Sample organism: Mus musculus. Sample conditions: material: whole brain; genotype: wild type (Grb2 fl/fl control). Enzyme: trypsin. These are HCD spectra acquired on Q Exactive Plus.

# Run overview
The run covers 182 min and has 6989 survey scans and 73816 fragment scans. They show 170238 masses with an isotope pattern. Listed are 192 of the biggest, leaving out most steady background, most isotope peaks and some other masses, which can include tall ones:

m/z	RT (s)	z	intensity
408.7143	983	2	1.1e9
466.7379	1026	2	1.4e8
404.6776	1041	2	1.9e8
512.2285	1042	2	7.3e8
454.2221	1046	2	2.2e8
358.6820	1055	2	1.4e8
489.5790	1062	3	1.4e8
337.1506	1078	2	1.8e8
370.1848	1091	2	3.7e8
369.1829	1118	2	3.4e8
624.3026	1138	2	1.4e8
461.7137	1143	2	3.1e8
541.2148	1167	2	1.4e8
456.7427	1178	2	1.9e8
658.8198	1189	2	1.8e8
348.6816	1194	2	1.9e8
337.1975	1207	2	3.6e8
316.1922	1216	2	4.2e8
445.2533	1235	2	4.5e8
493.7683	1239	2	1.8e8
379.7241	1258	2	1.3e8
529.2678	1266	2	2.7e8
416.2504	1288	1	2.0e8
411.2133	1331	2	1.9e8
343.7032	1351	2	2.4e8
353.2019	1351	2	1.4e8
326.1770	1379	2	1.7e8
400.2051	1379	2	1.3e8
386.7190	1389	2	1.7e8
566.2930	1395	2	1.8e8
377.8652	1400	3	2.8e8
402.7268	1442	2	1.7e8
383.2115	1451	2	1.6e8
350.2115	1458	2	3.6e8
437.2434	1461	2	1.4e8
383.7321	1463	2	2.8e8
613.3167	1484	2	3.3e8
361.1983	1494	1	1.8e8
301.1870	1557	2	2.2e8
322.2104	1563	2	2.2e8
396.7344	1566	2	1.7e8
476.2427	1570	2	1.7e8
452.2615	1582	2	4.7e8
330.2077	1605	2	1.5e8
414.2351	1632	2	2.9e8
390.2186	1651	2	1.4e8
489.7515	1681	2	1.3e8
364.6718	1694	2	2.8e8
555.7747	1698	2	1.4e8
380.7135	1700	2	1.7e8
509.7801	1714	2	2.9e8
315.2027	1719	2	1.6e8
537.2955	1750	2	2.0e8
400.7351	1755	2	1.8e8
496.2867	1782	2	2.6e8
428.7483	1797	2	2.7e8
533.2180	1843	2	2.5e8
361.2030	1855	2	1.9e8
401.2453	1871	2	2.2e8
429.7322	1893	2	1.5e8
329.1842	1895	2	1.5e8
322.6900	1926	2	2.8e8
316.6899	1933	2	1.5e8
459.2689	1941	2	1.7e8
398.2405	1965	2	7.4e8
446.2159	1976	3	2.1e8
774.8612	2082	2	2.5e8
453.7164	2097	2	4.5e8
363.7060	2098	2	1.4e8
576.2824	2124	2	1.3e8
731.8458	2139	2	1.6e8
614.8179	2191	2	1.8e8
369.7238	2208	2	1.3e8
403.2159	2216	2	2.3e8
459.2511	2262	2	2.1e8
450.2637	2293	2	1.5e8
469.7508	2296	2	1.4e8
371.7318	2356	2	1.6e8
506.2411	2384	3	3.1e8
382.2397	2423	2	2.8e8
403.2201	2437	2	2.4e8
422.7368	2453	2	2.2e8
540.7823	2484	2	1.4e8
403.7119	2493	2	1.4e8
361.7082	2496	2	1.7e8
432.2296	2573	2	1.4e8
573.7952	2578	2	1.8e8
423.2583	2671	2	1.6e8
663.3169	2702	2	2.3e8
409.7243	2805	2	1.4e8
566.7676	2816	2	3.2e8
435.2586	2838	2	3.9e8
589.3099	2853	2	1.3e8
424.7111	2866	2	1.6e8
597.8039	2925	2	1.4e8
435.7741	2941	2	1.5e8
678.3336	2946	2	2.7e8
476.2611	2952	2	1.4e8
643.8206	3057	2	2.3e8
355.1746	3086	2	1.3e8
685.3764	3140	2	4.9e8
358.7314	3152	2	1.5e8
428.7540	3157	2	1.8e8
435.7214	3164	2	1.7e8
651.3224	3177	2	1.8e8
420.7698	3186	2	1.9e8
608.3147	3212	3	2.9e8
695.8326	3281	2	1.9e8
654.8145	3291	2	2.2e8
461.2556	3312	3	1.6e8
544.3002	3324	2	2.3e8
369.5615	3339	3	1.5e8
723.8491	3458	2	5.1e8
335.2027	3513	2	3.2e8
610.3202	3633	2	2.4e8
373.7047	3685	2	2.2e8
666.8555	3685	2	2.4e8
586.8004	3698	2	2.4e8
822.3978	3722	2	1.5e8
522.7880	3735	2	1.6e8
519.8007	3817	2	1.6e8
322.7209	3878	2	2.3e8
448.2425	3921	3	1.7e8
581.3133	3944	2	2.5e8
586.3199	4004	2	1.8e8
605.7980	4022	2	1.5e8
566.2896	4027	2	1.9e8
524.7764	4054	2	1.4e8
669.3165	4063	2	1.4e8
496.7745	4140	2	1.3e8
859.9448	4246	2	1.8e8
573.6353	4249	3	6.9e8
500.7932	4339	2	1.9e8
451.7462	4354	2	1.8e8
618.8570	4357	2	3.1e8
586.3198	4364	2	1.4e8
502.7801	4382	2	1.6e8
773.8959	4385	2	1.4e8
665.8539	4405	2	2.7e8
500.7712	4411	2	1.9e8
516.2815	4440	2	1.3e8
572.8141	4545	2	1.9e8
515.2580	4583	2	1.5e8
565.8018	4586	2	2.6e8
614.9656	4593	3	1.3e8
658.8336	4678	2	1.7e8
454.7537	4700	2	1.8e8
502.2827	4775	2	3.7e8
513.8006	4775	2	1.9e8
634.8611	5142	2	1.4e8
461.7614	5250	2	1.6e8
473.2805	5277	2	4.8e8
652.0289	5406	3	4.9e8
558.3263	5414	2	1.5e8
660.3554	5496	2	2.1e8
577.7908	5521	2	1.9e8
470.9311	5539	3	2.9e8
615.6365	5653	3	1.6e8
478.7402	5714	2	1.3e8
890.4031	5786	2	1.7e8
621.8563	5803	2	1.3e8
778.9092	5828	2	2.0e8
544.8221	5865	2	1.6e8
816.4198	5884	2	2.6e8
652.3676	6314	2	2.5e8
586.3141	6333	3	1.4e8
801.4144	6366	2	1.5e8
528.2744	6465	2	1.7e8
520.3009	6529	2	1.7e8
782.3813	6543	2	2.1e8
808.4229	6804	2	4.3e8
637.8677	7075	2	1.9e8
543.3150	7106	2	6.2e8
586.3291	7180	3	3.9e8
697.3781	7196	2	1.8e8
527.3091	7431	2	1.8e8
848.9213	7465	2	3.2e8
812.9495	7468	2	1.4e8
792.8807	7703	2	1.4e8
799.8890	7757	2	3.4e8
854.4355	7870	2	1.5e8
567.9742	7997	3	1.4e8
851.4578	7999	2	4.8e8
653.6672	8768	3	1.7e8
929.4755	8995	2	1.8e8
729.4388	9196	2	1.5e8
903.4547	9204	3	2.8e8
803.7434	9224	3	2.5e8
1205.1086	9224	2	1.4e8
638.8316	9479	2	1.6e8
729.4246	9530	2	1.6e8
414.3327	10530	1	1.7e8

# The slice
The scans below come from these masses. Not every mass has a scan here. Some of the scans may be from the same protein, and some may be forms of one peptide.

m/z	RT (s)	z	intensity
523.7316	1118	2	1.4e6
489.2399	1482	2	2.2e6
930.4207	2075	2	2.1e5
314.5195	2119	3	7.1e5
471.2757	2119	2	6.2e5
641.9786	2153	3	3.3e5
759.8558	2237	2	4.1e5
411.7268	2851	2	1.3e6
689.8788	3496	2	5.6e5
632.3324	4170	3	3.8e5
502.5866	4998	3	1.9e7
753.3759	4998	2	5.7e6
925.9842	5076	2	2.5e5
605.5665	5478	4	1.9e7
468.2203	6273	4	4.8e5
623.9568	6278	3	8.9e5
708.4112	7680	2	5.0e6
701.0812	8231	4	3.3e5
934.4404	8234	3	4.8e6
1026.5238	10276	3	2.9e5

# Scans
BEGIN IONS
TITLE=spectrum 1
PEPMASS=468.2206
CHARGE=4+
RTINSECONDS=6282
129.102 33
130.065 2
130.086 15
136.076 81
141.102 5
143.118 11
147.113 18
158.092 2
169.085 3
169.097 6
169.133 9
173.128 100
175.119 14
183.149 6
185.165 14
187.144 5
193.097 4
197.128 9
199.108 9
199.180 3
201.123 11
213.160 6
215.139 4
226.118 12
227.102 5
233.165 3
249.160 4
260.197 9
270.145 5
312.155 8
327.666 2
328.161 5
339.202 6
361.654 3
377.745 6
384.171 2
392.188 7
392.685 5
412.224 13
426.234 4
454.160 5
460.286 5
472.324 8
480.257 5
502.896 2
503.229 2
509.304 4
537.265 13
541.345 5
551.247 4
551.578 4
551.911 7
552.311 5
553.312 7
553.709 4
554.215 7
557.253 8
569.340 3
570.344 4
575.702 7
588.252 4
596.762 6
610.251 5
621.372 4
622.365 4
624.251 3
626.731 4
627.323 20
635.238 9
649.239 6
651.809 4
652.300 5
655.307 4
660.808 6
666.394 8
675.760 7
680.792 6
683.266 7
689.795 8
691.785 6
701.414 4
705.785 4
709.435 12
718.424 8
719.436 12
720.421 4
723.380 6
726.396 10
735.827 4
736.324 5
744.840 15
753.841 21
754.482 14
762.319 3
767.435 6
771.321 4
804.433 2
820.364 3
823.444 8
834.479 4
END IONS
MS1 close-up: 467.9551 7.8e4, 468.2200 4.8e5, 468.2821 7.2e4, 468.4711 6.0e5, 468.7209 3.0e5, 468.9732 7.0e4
What each peak is: 147.11 y1 | 260.20 y2 | 187.14 y3 2+ | 596.76 y9 2+ | 660.81 y10 2+ | 753.84 y12 2+ | 502.90 y12 3+ | 557.25 y13 3+ | 201.12 b2 | 554.22 b9 2+ | 675.76 b11 2+ | 129.10 y1-H2O | 130.09 y1-NH3 | 588.25 y9-NH3 2+ | 651.81 y10-H2O 2+ | 652.30 y10-NH3 2+ | 744.84 y12-H2O 2+ | 173.13 a2 | 136.08 immonium Y | 503.23 y12 3+ isotope
Peptide call: SIYGEKFEDENFILK + a calcium ion in place of two protons (+37.947 Da) (site open)
Match probability: 0.90
Protein: Peptidyl-prolyl cis-trans isomerase A (Ppia, P17742)

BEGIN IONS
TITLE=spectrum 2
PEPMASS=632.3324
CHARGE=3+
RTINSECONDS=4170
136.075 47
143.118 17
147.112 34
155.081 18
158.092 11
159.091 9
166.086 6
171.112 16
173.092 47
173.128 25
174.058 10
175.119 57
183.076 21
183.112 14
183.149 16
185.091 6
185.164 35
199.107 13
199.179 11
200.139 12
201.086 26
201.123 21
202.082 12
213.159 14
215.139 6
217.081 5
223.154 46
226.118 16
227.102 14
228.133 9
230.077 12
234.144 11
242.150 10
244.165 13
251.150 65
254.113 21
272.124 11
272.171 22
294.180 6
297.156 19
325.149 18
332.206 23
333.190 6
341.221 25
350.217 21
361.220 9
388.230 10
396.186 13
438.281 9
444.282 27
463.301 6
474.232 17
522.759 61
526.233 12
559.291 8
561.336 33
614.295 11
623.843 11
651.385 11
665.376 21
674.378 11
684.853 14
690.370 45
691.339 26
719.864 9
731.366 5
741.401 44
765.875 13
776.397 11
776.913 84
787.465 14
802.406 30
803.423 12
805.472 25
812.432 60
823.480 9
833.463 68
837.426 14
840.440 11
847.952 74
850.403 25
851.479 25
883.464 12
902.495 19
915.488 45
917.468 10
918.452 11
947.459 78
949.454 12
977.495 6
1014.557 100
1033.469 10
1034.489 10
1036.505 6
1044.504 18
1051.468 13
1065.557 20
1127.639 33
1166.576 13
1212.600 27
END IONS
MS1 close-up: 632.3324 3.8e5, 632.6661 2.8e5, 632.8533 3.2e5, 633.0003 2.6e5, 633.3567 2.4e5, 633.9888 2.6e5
What each peak is: 175.12 y1 | 361.22 y3 | 561.34 y5 | 690.37 y6 | 850.40 y7 | 947.46 y8 | 474.23 y8 2+ | 1044.50 y9 | 522.76 y9 2+ | 1212.60 y11 | 684.85 y12 2+ | 741.40 y13 2+ | 776.91 y14 2+ | 812.43 y15 2+ | 847.95 y16 2+ | 883.46 y17 2+ | 201.09 b2 | 272.12 b3 | 851.48 b9 | 158.09 y1-NH3 | 803.42 y15-H2O 2+ | 183.08 b2-H2O | 254.11 b3-H2O | 325.15 b4-H2O | 396.19 b5-H2O | 665.38 b7-H2O | 333.19 b7-H2O 2+ | 833.46 b9-H2O | 173.09 a2 | 823.48 a9 | 173.13 int SL-CO | 183.11 int SL-H2O | 185.16 int LV-CO | 201.12 int SL | 213.16 int LV | 217.08 int ES | 438.28 int ALRP
Peptide call: EAAAALRPAPPC[Carbamidomethyl]ESLVSR
Match probability: 0.99
Protein: Zinc finger ZZ-type and EF-hand domain-containing protein 1 (Zzef1, Q5SSH7)
Likely co-fragmented peptide: HLVIAQELADR (2+), giving 251.15 b2 | 350.22 b3 | 463.30 b4 | 731.37 y6 | 802.41 y7 | 915.49 y8 | 1014.56 y9 | 1127.64 y10

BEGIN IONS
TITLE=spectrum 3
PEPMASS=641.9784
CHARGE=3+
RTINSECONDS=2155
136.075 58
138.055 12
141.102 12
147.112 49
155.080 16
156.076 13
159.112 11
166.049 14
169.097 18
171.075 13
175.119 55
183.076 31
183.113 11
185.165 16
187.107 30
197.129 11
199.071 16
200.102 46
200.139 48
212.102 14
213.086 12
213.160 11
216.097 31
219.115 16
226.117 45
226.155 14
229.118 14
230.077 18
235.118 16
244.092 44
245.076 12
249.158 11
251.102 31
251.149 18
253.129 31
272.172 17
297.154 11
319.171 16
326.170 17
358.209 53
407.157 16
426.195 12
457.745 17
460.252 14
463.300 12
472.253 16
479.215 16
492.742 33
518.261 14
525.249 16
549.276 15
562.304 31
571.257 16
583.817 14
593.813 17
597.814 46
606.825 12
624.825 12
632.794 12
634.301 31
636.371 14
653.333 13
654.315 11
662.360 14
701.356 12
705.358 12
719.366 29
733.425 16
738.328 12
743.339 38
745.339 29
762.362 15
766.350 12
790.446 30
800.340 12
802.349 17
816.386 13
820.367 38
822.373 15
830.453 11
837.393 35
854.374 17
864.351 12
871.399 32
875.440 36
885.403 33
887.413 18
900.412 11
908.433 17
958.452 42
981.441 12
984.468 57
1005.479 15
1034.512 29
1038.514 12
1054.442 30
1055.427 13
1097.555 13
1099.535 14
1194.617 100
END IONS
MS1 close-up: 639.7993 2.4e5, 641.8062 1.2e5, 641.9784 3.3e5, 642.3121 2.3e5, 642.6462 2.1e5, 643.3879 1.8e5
What each peak is: 175.12 y1 | 319.17 y3 | 571.26 y5 | 743.34 y7 | 871.40 y8 | 492.74 y9 2+ | 1097.56 y10 | 1194.62 y11 | 597.81 y11 2+ | 705.36 y13 2+ | 200.10 b2 | 854.37 y8-NH3 | 653.33 y12-NH3 2+ | 183.08 b2-NH3
Peptide call: AQSGNGSQPLLQTAHDSGR
Match probability: 0.99
Protein: Protein sprouty homolog 2 (Spry2, Q9QXV8)
Likely co-fragmented peptide: NEYLQADEATK (2+), giving 147.11 y1 | 244.09 b2 | 407.16 b3 | 634.30 y6 | 762.36 y7 | 875.44 y8

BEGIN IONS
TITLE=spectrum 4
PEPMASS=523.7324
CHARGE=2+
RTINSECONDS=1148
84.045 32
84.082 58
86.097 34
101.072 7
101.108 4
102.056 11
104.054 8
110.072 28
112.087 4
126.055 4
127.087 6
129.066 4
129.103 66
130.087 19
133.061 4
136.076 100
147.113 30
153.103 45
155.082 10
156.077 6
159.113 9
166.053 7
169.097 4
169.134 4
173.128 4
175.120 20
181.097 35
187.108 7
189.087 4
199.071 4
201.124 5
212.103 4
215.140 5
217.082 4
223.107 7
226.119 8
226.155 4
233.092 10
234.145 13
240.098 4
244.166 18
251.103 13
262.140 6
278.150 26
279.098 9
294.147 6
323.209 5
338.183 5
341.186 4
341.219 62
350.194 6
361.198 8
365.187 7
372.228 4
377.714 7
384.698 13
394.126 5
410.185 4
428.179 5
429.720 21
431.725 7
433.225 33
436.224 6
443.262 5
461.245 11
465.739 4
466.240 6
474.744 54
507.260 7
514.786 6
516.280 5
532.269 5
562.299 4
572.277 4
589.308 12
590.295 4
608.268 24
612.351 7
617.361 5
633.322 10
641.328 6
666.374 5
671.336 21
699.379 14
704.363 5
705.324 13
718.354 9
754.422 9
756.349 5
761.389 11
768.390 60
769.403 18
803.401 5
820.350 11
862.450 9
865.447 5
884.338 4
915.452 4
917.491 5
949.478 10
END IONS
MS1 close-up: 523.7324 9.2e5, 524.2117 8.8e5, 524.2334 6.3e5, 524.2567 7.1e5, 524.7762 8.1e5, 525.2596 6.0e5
What each peak is: -
Peptide call: no peptide assigned

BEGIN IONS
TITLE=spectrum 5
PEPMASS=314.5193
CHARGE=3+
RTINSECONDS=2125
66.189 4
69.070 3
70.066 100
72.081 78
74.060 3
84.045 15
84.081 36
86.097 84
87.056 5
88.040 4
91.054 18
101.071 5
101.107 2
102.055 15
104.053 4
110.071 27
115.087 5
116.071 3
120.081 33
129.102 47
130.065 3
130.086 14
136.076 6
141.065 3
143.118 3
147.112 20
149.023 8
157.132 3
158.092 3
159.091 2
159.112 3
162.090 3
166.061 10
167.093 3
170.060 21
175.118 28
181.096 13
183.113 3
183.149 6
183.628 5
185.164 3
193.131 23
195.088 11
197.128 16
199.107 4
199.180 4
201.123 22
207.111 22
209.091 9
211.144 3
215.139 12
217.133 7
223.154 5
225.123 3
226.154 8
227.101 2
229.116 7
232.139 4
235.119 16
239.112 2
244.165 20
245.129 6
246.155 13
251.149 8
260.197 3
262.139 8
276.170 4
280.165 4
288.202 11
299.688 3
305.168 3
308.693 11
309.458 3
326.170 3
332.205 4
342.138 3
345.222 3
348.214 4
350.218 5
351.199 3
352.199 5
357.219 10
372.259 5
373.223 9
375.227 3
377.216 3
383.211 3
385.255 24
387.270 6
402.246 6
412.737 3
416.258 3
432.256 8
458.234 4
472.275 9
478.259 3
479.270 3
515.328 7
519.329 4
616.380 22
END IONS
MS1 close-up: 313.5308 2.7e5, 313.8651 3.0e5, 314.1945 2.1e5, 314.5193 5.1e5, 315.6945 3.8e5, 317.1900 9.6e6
What each peak is: 147.11 y1 | 74.06 y1 2+ | 244.17 y2 | 372.26 y3 | 519.33 y4 | 616.38 y5 | 308.69 y5 2+ | 357.22 y6 2+ | 229.12 b2 | 326.17 b3 | 129.10 y1-H2O | 130.09 y1-NH3 | 226.15 y2-H2O | 412.74 y7-H2O 2+ | 201.12 a2 | 373.22 int PFK | 70.07 immonium P | 72.08 immonium V | 84.05 immonium E-H2O | 84.08 immonium K-NH3 | 101.11 immonium K | 102.06 immonium E | 120.08 immonium F
Peptide call: VEPPFKPK
Match probability: 0.99
Protein: Protein kinase C delta type (Prkcd, P28867)

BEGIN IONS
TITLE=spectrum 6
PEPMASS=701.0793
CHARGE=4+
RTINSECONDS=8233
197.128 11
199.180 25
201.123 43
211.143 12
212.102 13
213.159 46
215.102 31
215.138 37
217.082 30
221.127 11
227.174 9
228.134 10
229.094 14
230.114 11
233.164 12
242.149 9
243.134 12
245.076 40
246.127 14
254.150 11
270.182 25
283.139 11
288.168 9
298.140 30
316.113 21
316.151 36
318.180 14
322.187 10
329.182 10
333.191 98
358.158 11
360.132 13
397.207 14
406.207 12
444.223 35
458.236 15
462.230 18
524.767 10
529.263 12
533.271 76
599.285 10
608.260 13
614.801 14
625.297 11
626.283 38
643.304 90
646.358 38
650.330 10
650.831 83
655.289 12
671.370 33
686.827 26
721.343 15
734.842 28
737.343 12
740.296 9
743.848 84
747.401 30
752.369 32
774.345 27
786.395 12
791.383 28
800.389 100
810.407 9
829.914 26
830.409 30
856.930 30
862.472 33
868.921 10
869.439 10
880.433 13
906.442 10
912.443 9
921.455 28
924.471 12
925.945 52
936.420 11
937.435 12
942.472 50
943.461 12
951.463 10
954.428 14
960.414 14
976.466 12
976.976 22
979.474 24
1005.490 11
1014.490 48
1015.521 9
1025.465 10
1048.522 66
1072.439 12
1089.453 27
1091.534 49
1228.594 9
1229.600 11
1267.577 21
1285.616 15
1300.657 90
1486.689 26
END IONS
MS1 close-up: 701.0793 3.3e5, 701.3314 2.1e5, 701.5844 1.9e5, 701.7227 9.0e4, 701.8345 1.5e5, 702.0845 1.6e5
What each peak is: 333.19 y2 | 462.23 y3 | 533.27 y4 | 646.36 y5 | 747.40 y6 | 1091.53 y10 | 1228.59 y11 | 614.80 y11 2+ | 1285.62 y12 | 686.83 y13 2+ | 1486.69 y14 | 743.85 y14 2+ | 800.39 y15 2+ | 856.93 y16 2+ | 921.46 y17 2+ | 1014.49 y19 2+ | 215.10 b2 | 316.15 b3 | 529.26 b5 | 643.30 b6 | 774.35 b7 | 960.41 b9 | 1089.45 b10 | 444.22 y3-H2O | 734.84 y14-H2O 2+ | 791.38 y15-H2O 2+ | 912.44 y17-H2O 2+ | 298.14 b3-H2O | 397.21 b4-H2O | 625.30 b6-H2O | 626.28 b6-NH3 | 197.13 int TI-H2O | 199.18 int LI-CO | 201.12 int TV | 215.14 int TI | 217.08 int DT | 227.17 int LI | 228.13 int IN | 229.09 int NN | 243.13 int EL | 245.08 int DE | 316.11 int ADE | 358.16 int DEL | 360.13 int NNM | 1229.60 y11 isotope
Peptide call: VDTVNNMADELINSGHSDAATIAEWK
Match probability: 0.99
Protein: Spectrin beta chain, non-erythrocytic 1 (Sptbn1, Q62261)

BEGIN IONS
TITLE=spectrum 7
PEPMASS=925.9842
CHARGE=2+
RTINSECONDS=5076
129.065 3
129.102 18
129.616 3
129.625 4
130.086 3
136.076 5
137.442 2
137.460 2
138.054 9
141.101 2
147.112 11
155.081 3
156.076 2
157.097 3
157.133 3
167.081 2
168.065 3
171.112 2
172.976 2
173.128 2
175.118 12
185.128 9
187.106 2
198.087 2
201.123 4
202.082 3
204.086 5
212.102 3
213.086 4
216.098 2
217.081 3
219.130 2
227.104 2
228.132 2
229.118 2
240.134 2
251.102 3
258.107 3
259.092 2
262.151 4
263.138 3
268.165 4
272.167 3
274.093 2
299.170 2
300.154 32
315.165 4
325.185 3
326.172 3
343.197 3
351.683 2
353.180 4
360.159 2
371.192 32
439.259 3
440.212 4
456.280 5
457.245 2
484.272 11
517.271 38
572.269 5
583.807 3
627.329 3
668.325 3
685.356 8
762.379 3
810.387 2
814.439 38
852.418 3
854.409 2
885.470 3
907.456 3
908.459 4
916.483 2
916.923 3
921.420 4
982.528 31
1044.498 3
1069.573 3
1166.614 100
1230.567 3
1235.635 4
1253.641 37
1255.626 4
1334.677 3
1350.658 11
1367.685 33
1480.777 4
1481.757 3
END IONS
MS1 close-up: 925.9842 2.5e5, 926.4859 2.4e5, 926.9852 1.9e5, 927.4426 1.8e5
What each peak is: 175.12 y1 | 262.15 y2 | 517.27 y5 | 814.44 y8 | 885.47 y9 | 982.53 y10 | 1069.57 y11 | 1166.61 y12 | 583.81 y12 2+ | 1253.64 y13 | 627.33 y13 2+ | 1367.69 y14 | 1480.78 y15 | 300.15 b3 | 371.19 b4 | 484.27 b5 | 685.36 b7 | 1334.68 b14 | 1235.64 y13-H2O | 1350.66 y14-NH3 | 353.18 b4-H2O | 668.33 b7-NH3 | 852.42 b9-NH3 | 343.20 a4 | 456.28 a5 | 157.13 int IA-CO | 173.13 int SL-CO | 185.13 int IA | 201.12 int SL | 202.08 int NS | 228.13 int LN | 229.12 int DI | 299.17 int ALN | 315.17 int LNS
Peptide call: ADIALNSPSPAPSLPSASR
Match probability: 0.98
Protein: Rab11 family-interacting protein 5 (Rab11fip5, Q6ZQ33)

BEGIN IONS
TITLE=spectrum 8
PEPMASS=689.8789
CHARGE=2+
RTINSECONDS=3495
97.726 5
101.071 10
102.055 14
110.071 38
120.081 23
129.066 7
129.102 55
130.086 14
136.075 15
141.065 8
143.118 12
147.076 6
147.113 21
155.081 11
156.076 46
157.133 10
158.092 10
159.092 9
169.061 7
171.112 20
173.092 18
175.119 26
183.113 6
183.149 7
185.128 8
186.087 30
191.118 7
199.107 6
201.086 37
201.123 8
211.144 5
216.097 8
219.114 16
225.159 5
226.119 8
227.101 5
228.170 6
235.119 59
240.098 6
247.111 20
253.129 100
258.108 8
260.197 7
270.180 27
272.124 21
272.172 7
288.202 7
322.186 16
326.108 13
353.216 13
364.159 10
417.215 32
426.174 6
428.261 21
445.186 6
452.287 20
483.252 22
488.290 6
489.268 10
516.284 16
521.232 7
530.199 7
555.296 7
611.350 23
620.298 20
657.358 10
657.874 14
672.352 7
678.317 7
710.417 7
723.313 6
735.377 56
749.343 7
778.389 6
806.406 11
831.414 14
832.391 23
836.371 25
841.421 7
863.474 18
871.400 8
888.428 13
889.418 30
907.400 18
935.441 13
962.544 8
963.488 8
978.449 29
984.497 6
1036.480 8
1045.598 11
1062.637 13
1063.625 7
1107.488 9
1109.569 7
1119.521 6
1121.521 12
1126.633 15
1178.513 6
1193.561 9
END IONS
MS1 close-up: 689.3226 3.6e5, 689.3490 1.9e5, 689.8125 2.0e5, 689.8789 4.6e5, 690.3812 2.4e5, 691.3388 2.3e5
What each peak is: 156.08 y1 | 253.13 y2 | 735.38 y7 | 863.47 y8 | 962.54 y9 | 1109.57 y10 | 555.30 y10 2+ | 171.11 b2 | 270.18 b3 | 417.22 b4 | 516.28 b5 | 1126.63 b11 | 235.12 y2-H2O | 364.16 y3-NH3 | 353.22 b4-CH4SO | 452.29 b5-CH4SO | 143.12 a2 | 488.29 a5 | 657.87 precursor-CH4SO 2+ | 483.25 int PGSIQ | 101.07 immonium Q | 110.07 immonium H
Peptide call: GLVM[Oxidation]VKPGSIQPH
Match probability: 0.99
Protein: Elongation factor Tu, mitochondrial (Tufm, Q8BFR5)

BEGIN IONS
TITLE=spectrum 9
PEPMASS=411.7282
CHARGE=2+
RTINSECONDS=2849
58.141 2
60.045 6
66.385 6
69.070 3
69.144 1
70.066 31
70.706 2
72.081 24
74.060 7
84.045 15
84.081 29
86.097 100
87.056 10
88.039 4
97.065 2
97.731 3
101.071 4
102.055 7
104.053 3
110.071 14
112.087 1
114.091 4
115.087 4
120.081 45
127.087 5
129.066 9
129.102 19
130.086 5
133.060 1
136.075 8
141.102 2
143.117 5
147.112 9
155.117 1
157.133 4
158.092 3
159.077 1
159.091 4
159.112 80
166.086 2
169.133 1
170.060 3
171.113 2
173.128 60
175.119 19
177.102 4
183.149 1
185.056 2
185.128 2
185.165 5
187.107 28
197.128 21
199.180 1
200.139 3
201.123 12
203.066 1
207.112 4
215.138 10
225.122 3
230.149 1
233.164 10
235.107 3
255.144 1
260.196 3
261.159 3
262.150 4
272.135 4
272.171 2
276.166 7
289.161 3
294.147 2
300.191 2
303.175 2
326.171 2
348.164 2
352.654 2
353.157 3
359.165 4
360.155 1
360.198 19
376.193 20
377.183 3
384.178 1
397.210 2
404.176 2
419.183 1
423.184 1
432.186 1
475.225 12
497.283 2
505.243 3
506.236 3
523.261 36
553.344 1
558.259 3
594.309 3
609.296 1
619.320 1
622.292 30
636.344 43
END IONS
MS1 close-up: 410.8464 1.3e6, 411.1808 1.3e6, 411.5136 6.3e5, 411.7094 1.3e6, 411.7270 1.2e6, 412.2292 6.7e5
What each peak is: 175.12 y1 | 289.16 y2 | 376.19 y3 | 523.26 y4 | 636.34 y5 | 187.11 b2 | 300.19 b3 | 158.09 y1-NH3 | 272.14 y2-NH3 | 359.17 y3-NH3 | 506.24 y4-NH3 | 619.32 y5-NH3 | 60.05 a1 | 159.11 a2 | 207.11 int FS-CO | 233.16 int LF-CO | 235.11 int FS | 261.16 int LF | 72.08 immonium V | 86.10 immonium L/I | 87.06 immonium N | 112.09 immonium R-NH3 | 120.08 immonium F
Peptide call: SVLFSNR
Match probability: 0.99
Protein: Tetratricopeptide repeat protein 1 (Ttc1, Q91Z38)

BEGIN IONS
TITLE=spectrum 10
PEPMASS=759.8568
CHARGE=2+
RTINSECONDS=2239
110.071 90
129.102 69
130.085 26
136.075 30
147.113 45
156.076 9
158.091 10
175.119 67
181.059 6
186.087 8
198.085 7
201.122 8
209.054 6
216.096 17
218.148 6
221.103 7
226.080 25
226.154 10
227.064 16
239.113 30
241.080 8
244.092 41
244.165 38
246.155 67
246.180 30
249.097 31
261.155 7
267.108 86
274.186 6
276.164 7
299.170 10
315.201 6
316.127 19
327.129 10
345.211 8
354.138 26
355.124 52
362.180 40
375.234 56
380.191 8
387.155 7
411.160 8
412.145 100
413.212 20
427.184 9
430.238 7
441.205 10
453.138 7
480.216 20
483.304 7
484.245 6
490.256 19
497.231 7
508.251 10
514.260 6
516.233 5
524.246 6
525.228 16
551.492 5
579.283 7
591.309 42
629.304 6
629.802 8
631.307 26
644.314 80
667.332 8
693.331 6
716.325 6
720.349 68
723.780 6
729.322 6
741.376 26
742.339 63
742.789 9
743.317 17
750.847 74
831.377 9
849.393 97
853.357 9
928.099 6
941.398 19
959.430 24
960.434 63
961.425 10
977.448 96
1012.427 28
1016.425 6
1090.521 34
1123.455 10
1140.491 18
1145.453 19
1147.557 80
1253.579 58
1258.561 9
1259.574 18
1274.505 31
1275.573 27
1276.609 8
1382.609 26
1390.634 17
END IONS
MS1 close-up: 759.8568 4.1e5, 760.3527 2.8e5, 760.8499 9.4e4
What each peak is: 175.12 y1 | 274.19 y2 | 375.23 y3 | 490.26 y4 | 591.31 y5 | 720.35 y6 | 849.39 y7 | 977.45 y8 | 1090.52 y9 | 1147.56 y10 | 1390.63 y12 | 244.09 b2 | 158.09 y1-NH3 | 831.38 y7-H2O | 959.43 y8-H2O | 960.43 y8-NH3 | 480.22 y8-H2O 2+ | 629.30 y11-H2O 2+ | 629.80 y11-NH3 2+ | 226.08 b2-H2O | 227.06 b2-NH3 | 354.14 b3-H2O | 355.12 b3-NH3 | 411.16 b4-H2O | 412.15 b4-NH3 | 524.25 b5-H2O | 525.23 b5-NH3 | 1012.43 b9-NH3 | 216.10 a2 | 750.85 precursor-H2O 2+ | 186.09 int QG | 201.12 int TV | 299.17 int QGL
Peptide call: QDQGLQEETDTVR
Match probability: 0.99
Protein: Testis-specific Y-encoded-like protein 4 (Tspyl4, Q8VD63)
Likely co-fragmented peptide: HELQANC[Carbamidomethyl]YEEVK (2+), giving 147.11 y1 | 246.18 y2 | 267.11 b2 | 380.19 b3 | 508.25 b4 | 579.28 b5 | 693.33 b6 | 853.36 b7 | 941.40 y7 | 1016.43 b8 | 1140.49 y9 | 1253.58 y10 | 1274.51 b10

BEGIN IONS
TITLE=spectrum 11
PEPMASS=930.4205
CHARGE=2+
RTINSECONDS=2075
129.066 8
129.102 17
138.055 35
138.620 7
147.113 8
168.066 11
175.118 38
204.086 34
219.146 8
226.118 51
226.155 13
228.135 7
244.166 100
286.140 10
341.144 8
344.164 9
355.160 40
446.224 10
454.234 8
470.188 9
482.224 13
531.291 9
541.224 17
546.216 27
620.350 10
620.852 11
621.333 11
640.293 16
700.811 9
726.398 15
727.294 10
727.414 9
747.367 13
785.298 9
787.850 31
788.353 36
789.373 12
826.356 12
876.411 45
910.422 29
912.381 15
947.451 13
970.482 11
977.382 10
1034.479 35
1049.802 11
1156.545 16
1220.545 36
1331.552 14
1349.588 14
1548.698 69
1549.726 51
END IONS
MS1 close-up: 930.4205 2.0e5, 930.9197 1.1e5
What each peak is: 147.11 y1 | 244.17 y2 | 446.22 y4 | 789.37 y7 | 876.41 y8 | 947.45 y9 | 1034.48 y10 | 1220.55 y12 | 1349.59 y13 | 787.85 y15 2+ | 286.14 b3 | 640.29 b6 | 826.36 b8 | 129.10 y1-H2O | 226.16 y2-H2O | 970.48 y10-CH4SO | 1156.55 y12-CH4SO | 341.14 int DPQ | 344.16 int PM[Oxidation]V | 355.16 int PQE | 470.19 int DPQE | 541.22 int PQEGE | 788.35 y15 2+ isotope
Peptide call: VADPQEGESASPM[Oxidation]VSDPK
Match probability: 0.99
Protein: Tetratricopeptide repeat protein 1 (Ttc1, Q91Z38)

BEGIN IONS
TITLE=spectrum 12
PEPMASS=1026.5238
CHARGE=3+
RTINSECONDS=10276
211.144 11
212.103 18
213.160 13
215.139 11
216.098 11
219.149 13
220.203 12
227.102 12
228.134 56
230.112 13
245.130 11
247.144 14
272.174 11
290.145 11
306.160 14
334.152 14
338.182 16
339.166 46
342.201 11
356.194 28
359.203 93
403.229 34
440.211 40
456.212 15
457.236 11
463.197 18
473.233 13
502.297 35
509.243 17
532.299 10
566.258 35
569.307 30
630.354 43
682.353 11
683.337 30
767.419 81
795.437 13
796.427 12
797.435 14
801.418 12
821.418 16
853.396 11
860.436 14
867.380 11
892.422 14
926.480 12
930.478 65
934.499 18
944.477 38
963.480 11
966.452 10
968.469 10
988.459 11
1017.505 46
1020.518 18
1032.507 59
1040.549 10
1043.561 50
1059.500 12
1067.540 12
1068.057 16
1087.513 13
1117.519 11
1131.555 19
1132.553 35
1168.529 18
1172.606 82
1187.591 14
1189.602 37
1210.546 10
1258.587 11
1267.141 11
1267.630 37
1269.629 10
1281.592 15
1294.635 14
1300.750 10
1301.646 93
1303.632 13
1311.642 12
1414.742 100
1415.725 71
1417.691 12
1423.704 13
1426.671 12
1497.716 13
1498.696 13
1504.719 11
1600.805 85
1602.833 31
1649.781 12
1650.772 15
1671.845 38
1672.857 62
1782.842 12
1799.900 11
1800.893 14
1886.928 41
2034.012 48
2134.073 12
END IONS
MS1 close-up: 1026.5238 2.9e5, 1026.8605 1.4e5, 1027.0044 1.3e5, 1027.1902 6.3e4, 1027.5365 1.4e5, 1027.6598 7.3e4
What each peak is: 290.15 y2 | 403.23 y3 | 502.30 y4 | 630.35 y5 | 767.42 y6 | 930.48 y7 | 1172.61 y9 | 1301.65 y10 | 1414.74 y11 | 1600.81 y12 | 1671.85 y13 | 1799.90 y14 | 1886.93 y15 | 1017.51 y16 2+ | 1132.55 y18 2+ | 1267.14 y21 2+ | 228.13 b2 | 356.19 b3 | 457.24 b4 | 944.48 b9 | 1043.56 b10 | 2034.01 b18 | 338.18 b3-H2O | 339.17 b3-NH3 | 440.21 b4-NH3 | 682.35 b7-H2O | 683.34 b7-NH3 | 795.44 b8-H2O | 796.43 b8-NH3 | 926.48 b9-H2O | 1020.52 precursor-NH3 3+ | 212.10 int QT-H2O | 213.16 int VL | 216.10 int SQ | 219.15 int VF-CO | 230.11 int QT | 245.13 int LM | 247.14 int VF | 797.44 b8-NH3 isotope | 1672.86 y13 isotope | 1800.89 y14 isotope
Peptide call: QVQTSGVLMVFSQAWLEELYHQVLDR isolated at M+1
Match probability: 0.99
Protein: Brefeldin A-inhibited guanine nucleotide-exchange protein 3 (Arfgef3, Q3UGY8)

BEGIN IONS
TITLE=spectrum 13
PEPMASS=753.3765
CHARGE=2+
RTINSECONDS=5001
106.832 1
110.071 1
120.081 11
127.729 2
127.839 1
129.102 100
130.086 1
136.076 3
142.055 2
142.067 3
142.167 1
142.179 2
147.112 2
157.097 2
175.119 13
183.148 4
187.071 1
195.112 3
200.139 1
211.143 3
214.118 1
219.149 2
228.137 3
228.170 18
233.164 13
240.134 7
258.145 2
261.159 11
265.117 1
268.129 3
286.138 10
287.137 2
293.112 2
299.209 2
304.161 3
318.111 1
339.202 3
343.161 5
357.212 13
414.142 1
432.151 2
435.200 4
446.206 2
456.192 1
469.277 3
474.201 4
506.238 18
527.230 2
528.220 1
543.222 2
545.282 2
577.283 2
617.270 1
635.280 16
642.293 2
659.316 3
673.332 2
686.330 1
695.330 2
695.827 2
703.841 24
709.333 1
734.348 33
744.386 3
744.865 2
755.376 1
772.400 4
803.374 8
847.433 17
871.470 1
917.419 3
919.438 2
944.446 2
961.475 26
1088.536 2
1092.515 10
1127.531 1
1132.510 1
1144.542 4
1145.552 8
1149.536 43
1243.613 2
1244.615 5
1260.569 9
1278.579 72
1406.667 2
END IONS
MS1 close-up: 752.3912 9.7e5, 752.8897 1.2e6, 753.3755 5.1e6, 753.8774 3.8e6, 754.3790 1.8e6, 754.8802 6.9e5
What each peak is: 175.12 y1 | 304.16 y2 | 435.20 y3 | 506.24 y4 | 635.28 y5 | 734.35 y6 | 847.43 y7 | 961.48 y8 | 1092.52 y9 | 1149.54 y10 | 1278.58 y11 | 1406.67 y12 | 703.84 y12 2+ | 228.17 b2 | 357.21 b3 | 659.32 b6 | 772.40 b7 | 871.47 b8 | 287.14 y2-NH3 | 617.27 y5-H2O | 944.45 y8-NH3 | 1132.51 y10-NH3 | 1260.57 y11-H2O | 695.33 y12-NH3 2+ | 211.14 b2-NH3 | 339.20 b3-H2O | 642.29 b6-NH3 | 755.38 b7-NH3 | 744.87 precursor-NH3 2+ | 187.07 int EG | 240.13 int KE-H2O | 258.15 int KE | 318.11 int EGM | 432.15 int EGMN | 446.21 int KEGM | 695.83 y12-NH3 2+ isotope
Peptide call: VKEGMNIVEAMER
Match probability: 0.99
Protein: Peptidyl-prolyl cis-trans isomerase A (Ppia, P17742)

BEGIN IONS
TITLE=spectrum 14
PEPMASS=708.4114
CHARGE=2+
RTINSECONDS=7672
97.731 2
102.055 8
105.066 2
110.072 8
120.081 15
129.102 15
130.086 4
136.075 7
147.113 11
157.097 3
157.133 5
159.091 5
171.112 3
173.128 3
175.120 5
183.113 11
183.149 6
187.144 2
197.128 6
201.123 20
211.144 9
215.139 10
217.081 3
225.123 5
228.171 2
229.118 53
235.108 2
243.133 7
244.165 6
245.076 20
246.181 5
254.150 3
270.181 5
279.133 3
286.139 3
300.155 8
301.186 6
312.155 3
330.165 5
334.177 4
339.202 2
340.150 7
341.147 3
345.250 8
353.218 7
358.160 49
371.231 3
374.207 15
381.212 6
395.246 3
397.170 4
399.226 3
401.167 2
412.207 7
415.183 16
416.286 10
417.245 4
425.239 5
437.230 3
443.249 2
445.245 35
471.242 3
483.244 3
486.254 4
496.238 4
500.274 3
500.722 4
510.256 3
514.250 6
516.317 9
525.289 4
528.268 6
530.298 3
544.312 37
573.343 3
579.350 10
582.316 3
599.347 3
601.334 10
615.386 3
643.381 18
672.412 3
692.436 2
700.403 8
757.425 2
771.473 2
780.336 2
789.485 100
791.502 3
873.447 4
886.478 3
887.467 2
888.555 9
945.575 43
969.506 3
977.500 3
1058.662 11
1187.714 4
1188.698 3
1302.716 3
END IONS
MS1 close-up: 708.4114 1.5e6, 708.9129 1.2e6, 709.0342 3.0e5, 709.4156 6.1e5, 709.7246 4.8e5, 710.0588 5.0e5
What each peak is: 147.11 y1 | 246.18 y2 | 345.25 y3 | 416.29 y4 | 579.35 y5 | 692.44 y6 | 789.49 y7 | 395.25 y7 2+ | 888.56 y8 | 945.58 y9 | 1058.66 y10 | 229.12 b2 | 358.16 b3 | 471.24 b4 | 528.27 b5 | 129.10 y1-H2O | 130.09 y1-NH3 | 228.17 y2-H2O | 340.15 b3-H2O | 510.26 b5-H2O | 201.12 a2 | 330.17 a3 | 443.25 a4 | 500.27 a5 | 157.10 int GV | 171.11 int LG | 183.15 int PL-CO | 197.13 int VP | 211.14 int PL | 215.14 int EL-CO | 217.08 int DE-CO | 225.12 int EL-H2O | 235.11 int YA | 243.13 int EL | 245.08 int DE | 254.15 int GVP | 270.18 int LGV | 300.16 int ELG | 334.18 int YAV | 374.21 int PLY | 399.23 int ELGV | 415.18 int DELG | 445.25 int PLYA | 544.31 int PLYAV | 643.38 int PLYAVV | 102.06 immonium E | 136.08 immonium Y
Peptide call: LDELGVPLYAVVK
Match probability: 0.99
Protein: Peroxiredoxin-like 2A (Prxl2a, Q9CYH2)

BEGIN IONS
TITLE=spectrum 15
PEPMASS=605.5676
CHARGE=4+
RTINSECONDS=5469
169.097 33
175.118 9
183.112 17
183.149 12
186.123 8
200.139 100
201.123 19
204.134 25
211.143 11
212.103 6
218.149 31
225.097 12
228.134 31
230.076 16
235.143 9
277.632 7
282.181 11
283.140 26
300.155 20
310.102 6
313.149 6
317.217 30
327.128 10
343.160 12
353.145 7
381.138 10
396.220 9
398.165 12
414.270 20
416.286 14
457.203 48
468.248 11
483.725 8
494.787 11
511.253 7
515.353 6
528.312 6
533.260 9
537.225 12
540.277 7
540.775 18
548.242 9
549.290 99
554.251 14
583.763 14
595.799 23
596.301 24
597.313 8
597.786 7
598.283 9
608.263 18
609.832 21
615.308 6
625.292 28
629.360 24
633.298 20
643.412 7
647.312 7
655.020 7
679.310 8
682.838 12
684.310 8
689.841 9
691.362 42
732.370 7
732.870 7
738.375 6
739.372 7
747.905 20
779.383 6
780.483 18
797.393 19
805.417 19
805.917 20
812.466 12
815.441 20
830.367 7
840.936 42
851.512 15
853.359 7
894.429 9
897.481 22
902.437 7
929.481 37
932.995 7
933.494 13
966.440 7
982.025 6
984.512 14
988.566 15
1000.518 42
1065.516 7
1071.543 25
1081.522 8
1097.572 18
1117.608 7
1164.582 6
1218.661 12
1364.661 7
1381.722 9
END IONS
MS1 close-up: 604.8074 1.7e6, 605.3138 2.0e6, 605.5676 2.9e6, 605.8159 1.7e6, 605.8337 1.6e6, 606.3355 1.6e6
What each peak is: -
Peptide call: no reliable match
Some peaks fit a peptide that may have been co-isolated: IPANWTNPLGK (2+), giving 204.13 y2 | 211.14 b2 | 282.18 b3 | 317.22 y3 | 414.27 y4 | 528.31 y5 | 629.36 y6 | 797.39 b7 | 815.44 y7 | 929.48 y8 | 1000.52 y9 | 1097.57 y10

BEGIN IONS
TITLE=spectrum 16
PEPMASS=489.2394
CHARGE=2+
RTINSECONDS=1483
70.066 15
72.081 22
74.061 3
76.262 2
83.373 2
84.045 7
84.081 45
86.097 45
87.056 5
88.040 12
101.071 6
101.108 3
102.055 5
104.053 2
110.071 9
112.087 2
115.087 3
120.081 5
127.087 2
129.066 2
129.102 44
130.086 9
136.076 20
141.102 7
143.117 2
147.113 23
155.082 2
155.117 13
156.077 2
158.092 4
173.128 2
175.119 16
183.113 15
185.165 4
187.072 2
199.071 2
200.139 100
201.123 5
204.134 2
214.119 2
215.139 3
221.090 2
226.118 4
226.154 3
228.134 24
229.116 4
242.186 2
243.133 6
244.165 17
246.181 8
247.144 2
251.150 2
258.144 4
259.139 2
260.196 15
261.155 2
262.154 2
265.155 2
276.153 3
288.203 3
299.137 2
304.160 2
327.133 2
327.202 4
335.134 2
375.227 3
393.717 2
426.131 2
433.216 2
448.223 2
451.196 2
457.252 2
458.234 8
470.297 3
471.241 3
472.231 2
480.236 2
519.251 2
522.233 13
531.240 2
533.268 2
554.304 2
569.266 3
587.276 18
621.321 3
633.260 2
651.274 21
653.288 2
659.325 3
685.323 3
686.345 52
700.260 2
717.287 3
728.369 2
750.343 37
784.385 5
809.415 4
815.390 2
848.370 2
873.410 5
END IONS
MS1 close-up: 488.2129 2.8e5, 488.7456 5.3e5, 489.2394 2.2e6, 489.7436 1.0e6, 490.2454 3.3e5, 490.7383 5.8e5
What each peak is: 175.12 y1 | 304.16 y2 | 451.20 y3 | 522.23 y4 | 651.27 y5 | 750.34 y6 | 228.13 b2 | 327.20 b3 | 158.09 y1-NH3 | 458.23 y4-CH4SO | 587.28 y5-CH4SO | 633.26 y5-H2O | 686.35 y6-CH4SO | 87.06 a1 | 200.14 a2 | 480.24 precursor-H2O 2+ | 72.08 immonium V | 84.05 immonium E-H2O | 86.10 immonium L/I | 102.06 immonium E | 104.05 immonium M | 112.09 immonium R-NH3
Peptide call: NIVEAM[Oxidation]ER
Match probability: 0.99
Protein: Peptidyl-prolyl cis-trans isomerase A (Ppia, P17742)

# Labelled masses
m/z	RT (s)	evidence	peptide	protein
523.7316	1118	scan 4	unassigned	-
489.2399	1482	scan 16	NIVEAM[Oxidation]ER	Ppia
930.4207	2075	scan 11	VADPQEGESASPM[Oxidation]VSDPK	Ttc1
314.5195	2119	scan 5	VEPPFKPK	Prkcd
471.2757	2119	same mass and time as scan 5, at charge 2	VEPPFKPK	Prkcd
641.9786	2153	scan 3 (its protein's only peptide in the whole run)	AQSGNGSQPLLQTAHDSGR	Spry2 (rests on one peptide)
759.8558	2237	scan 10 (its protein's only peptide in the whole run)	QDQGLQEETDTVR	Tspyl4 (rests on one peptide)
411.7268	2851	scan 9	SVLFSNR	Ttc1
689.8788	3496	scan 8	GLVM[Oxidation]VKPGSIQPH	Tufm
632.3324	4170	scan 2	EAAAALRPAPPC[Carbamidomethyl]ESLVSR	Zzef1
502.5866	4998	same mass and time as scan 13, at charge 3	VKEGMNIVEAMER	Ppia
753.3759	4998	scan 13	VKEGMNIVEAMER	Ppia
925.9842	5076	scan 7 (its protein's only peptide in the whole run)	ADIALNSPSPAPSLPSASR	Rab11fip5 (rests on one peptide)
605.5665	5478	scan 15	unassigned	-
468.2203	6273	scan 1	SIYGEKFEDENFILK and a calcium ion in place of two protons (+37.947 Da), position not fixed by the fragments	Ppia
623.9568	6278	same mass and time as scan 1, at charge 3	SIYGEKFEDENFILK with a calcium ion in place of two protons (+37.947 Da); the site is not settled	Ppia
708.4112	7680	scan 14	LDELGVPLYAVVK	Prxl2a
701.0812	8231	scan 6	VDTVNNMADELINSGHSDAATIAEWK	Sptbn1
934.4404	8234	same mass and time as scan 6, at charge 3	VDTVNNMADELINSGHSDAATIAEWK	Sptbn1
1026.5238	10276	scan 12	QVQTSGVLMVFSQAWLEELYHQVLDR isolated at M+1	Arfgef3

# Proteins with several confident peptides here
- Scans 1, 13 and 16: 3 peptides of Peptidyl-prolyl cis-trans isomerase A (Ppia, P17742). These scans cover residues 77-91 and 132-144 of its 164 residues.
- Scans 9 and 11: 2 peptides of Tetratricopeptide repeat protein 1 (Ttc1, Q91Z38). These scans cover residues 20-37 and 155-161 of its 292 residues.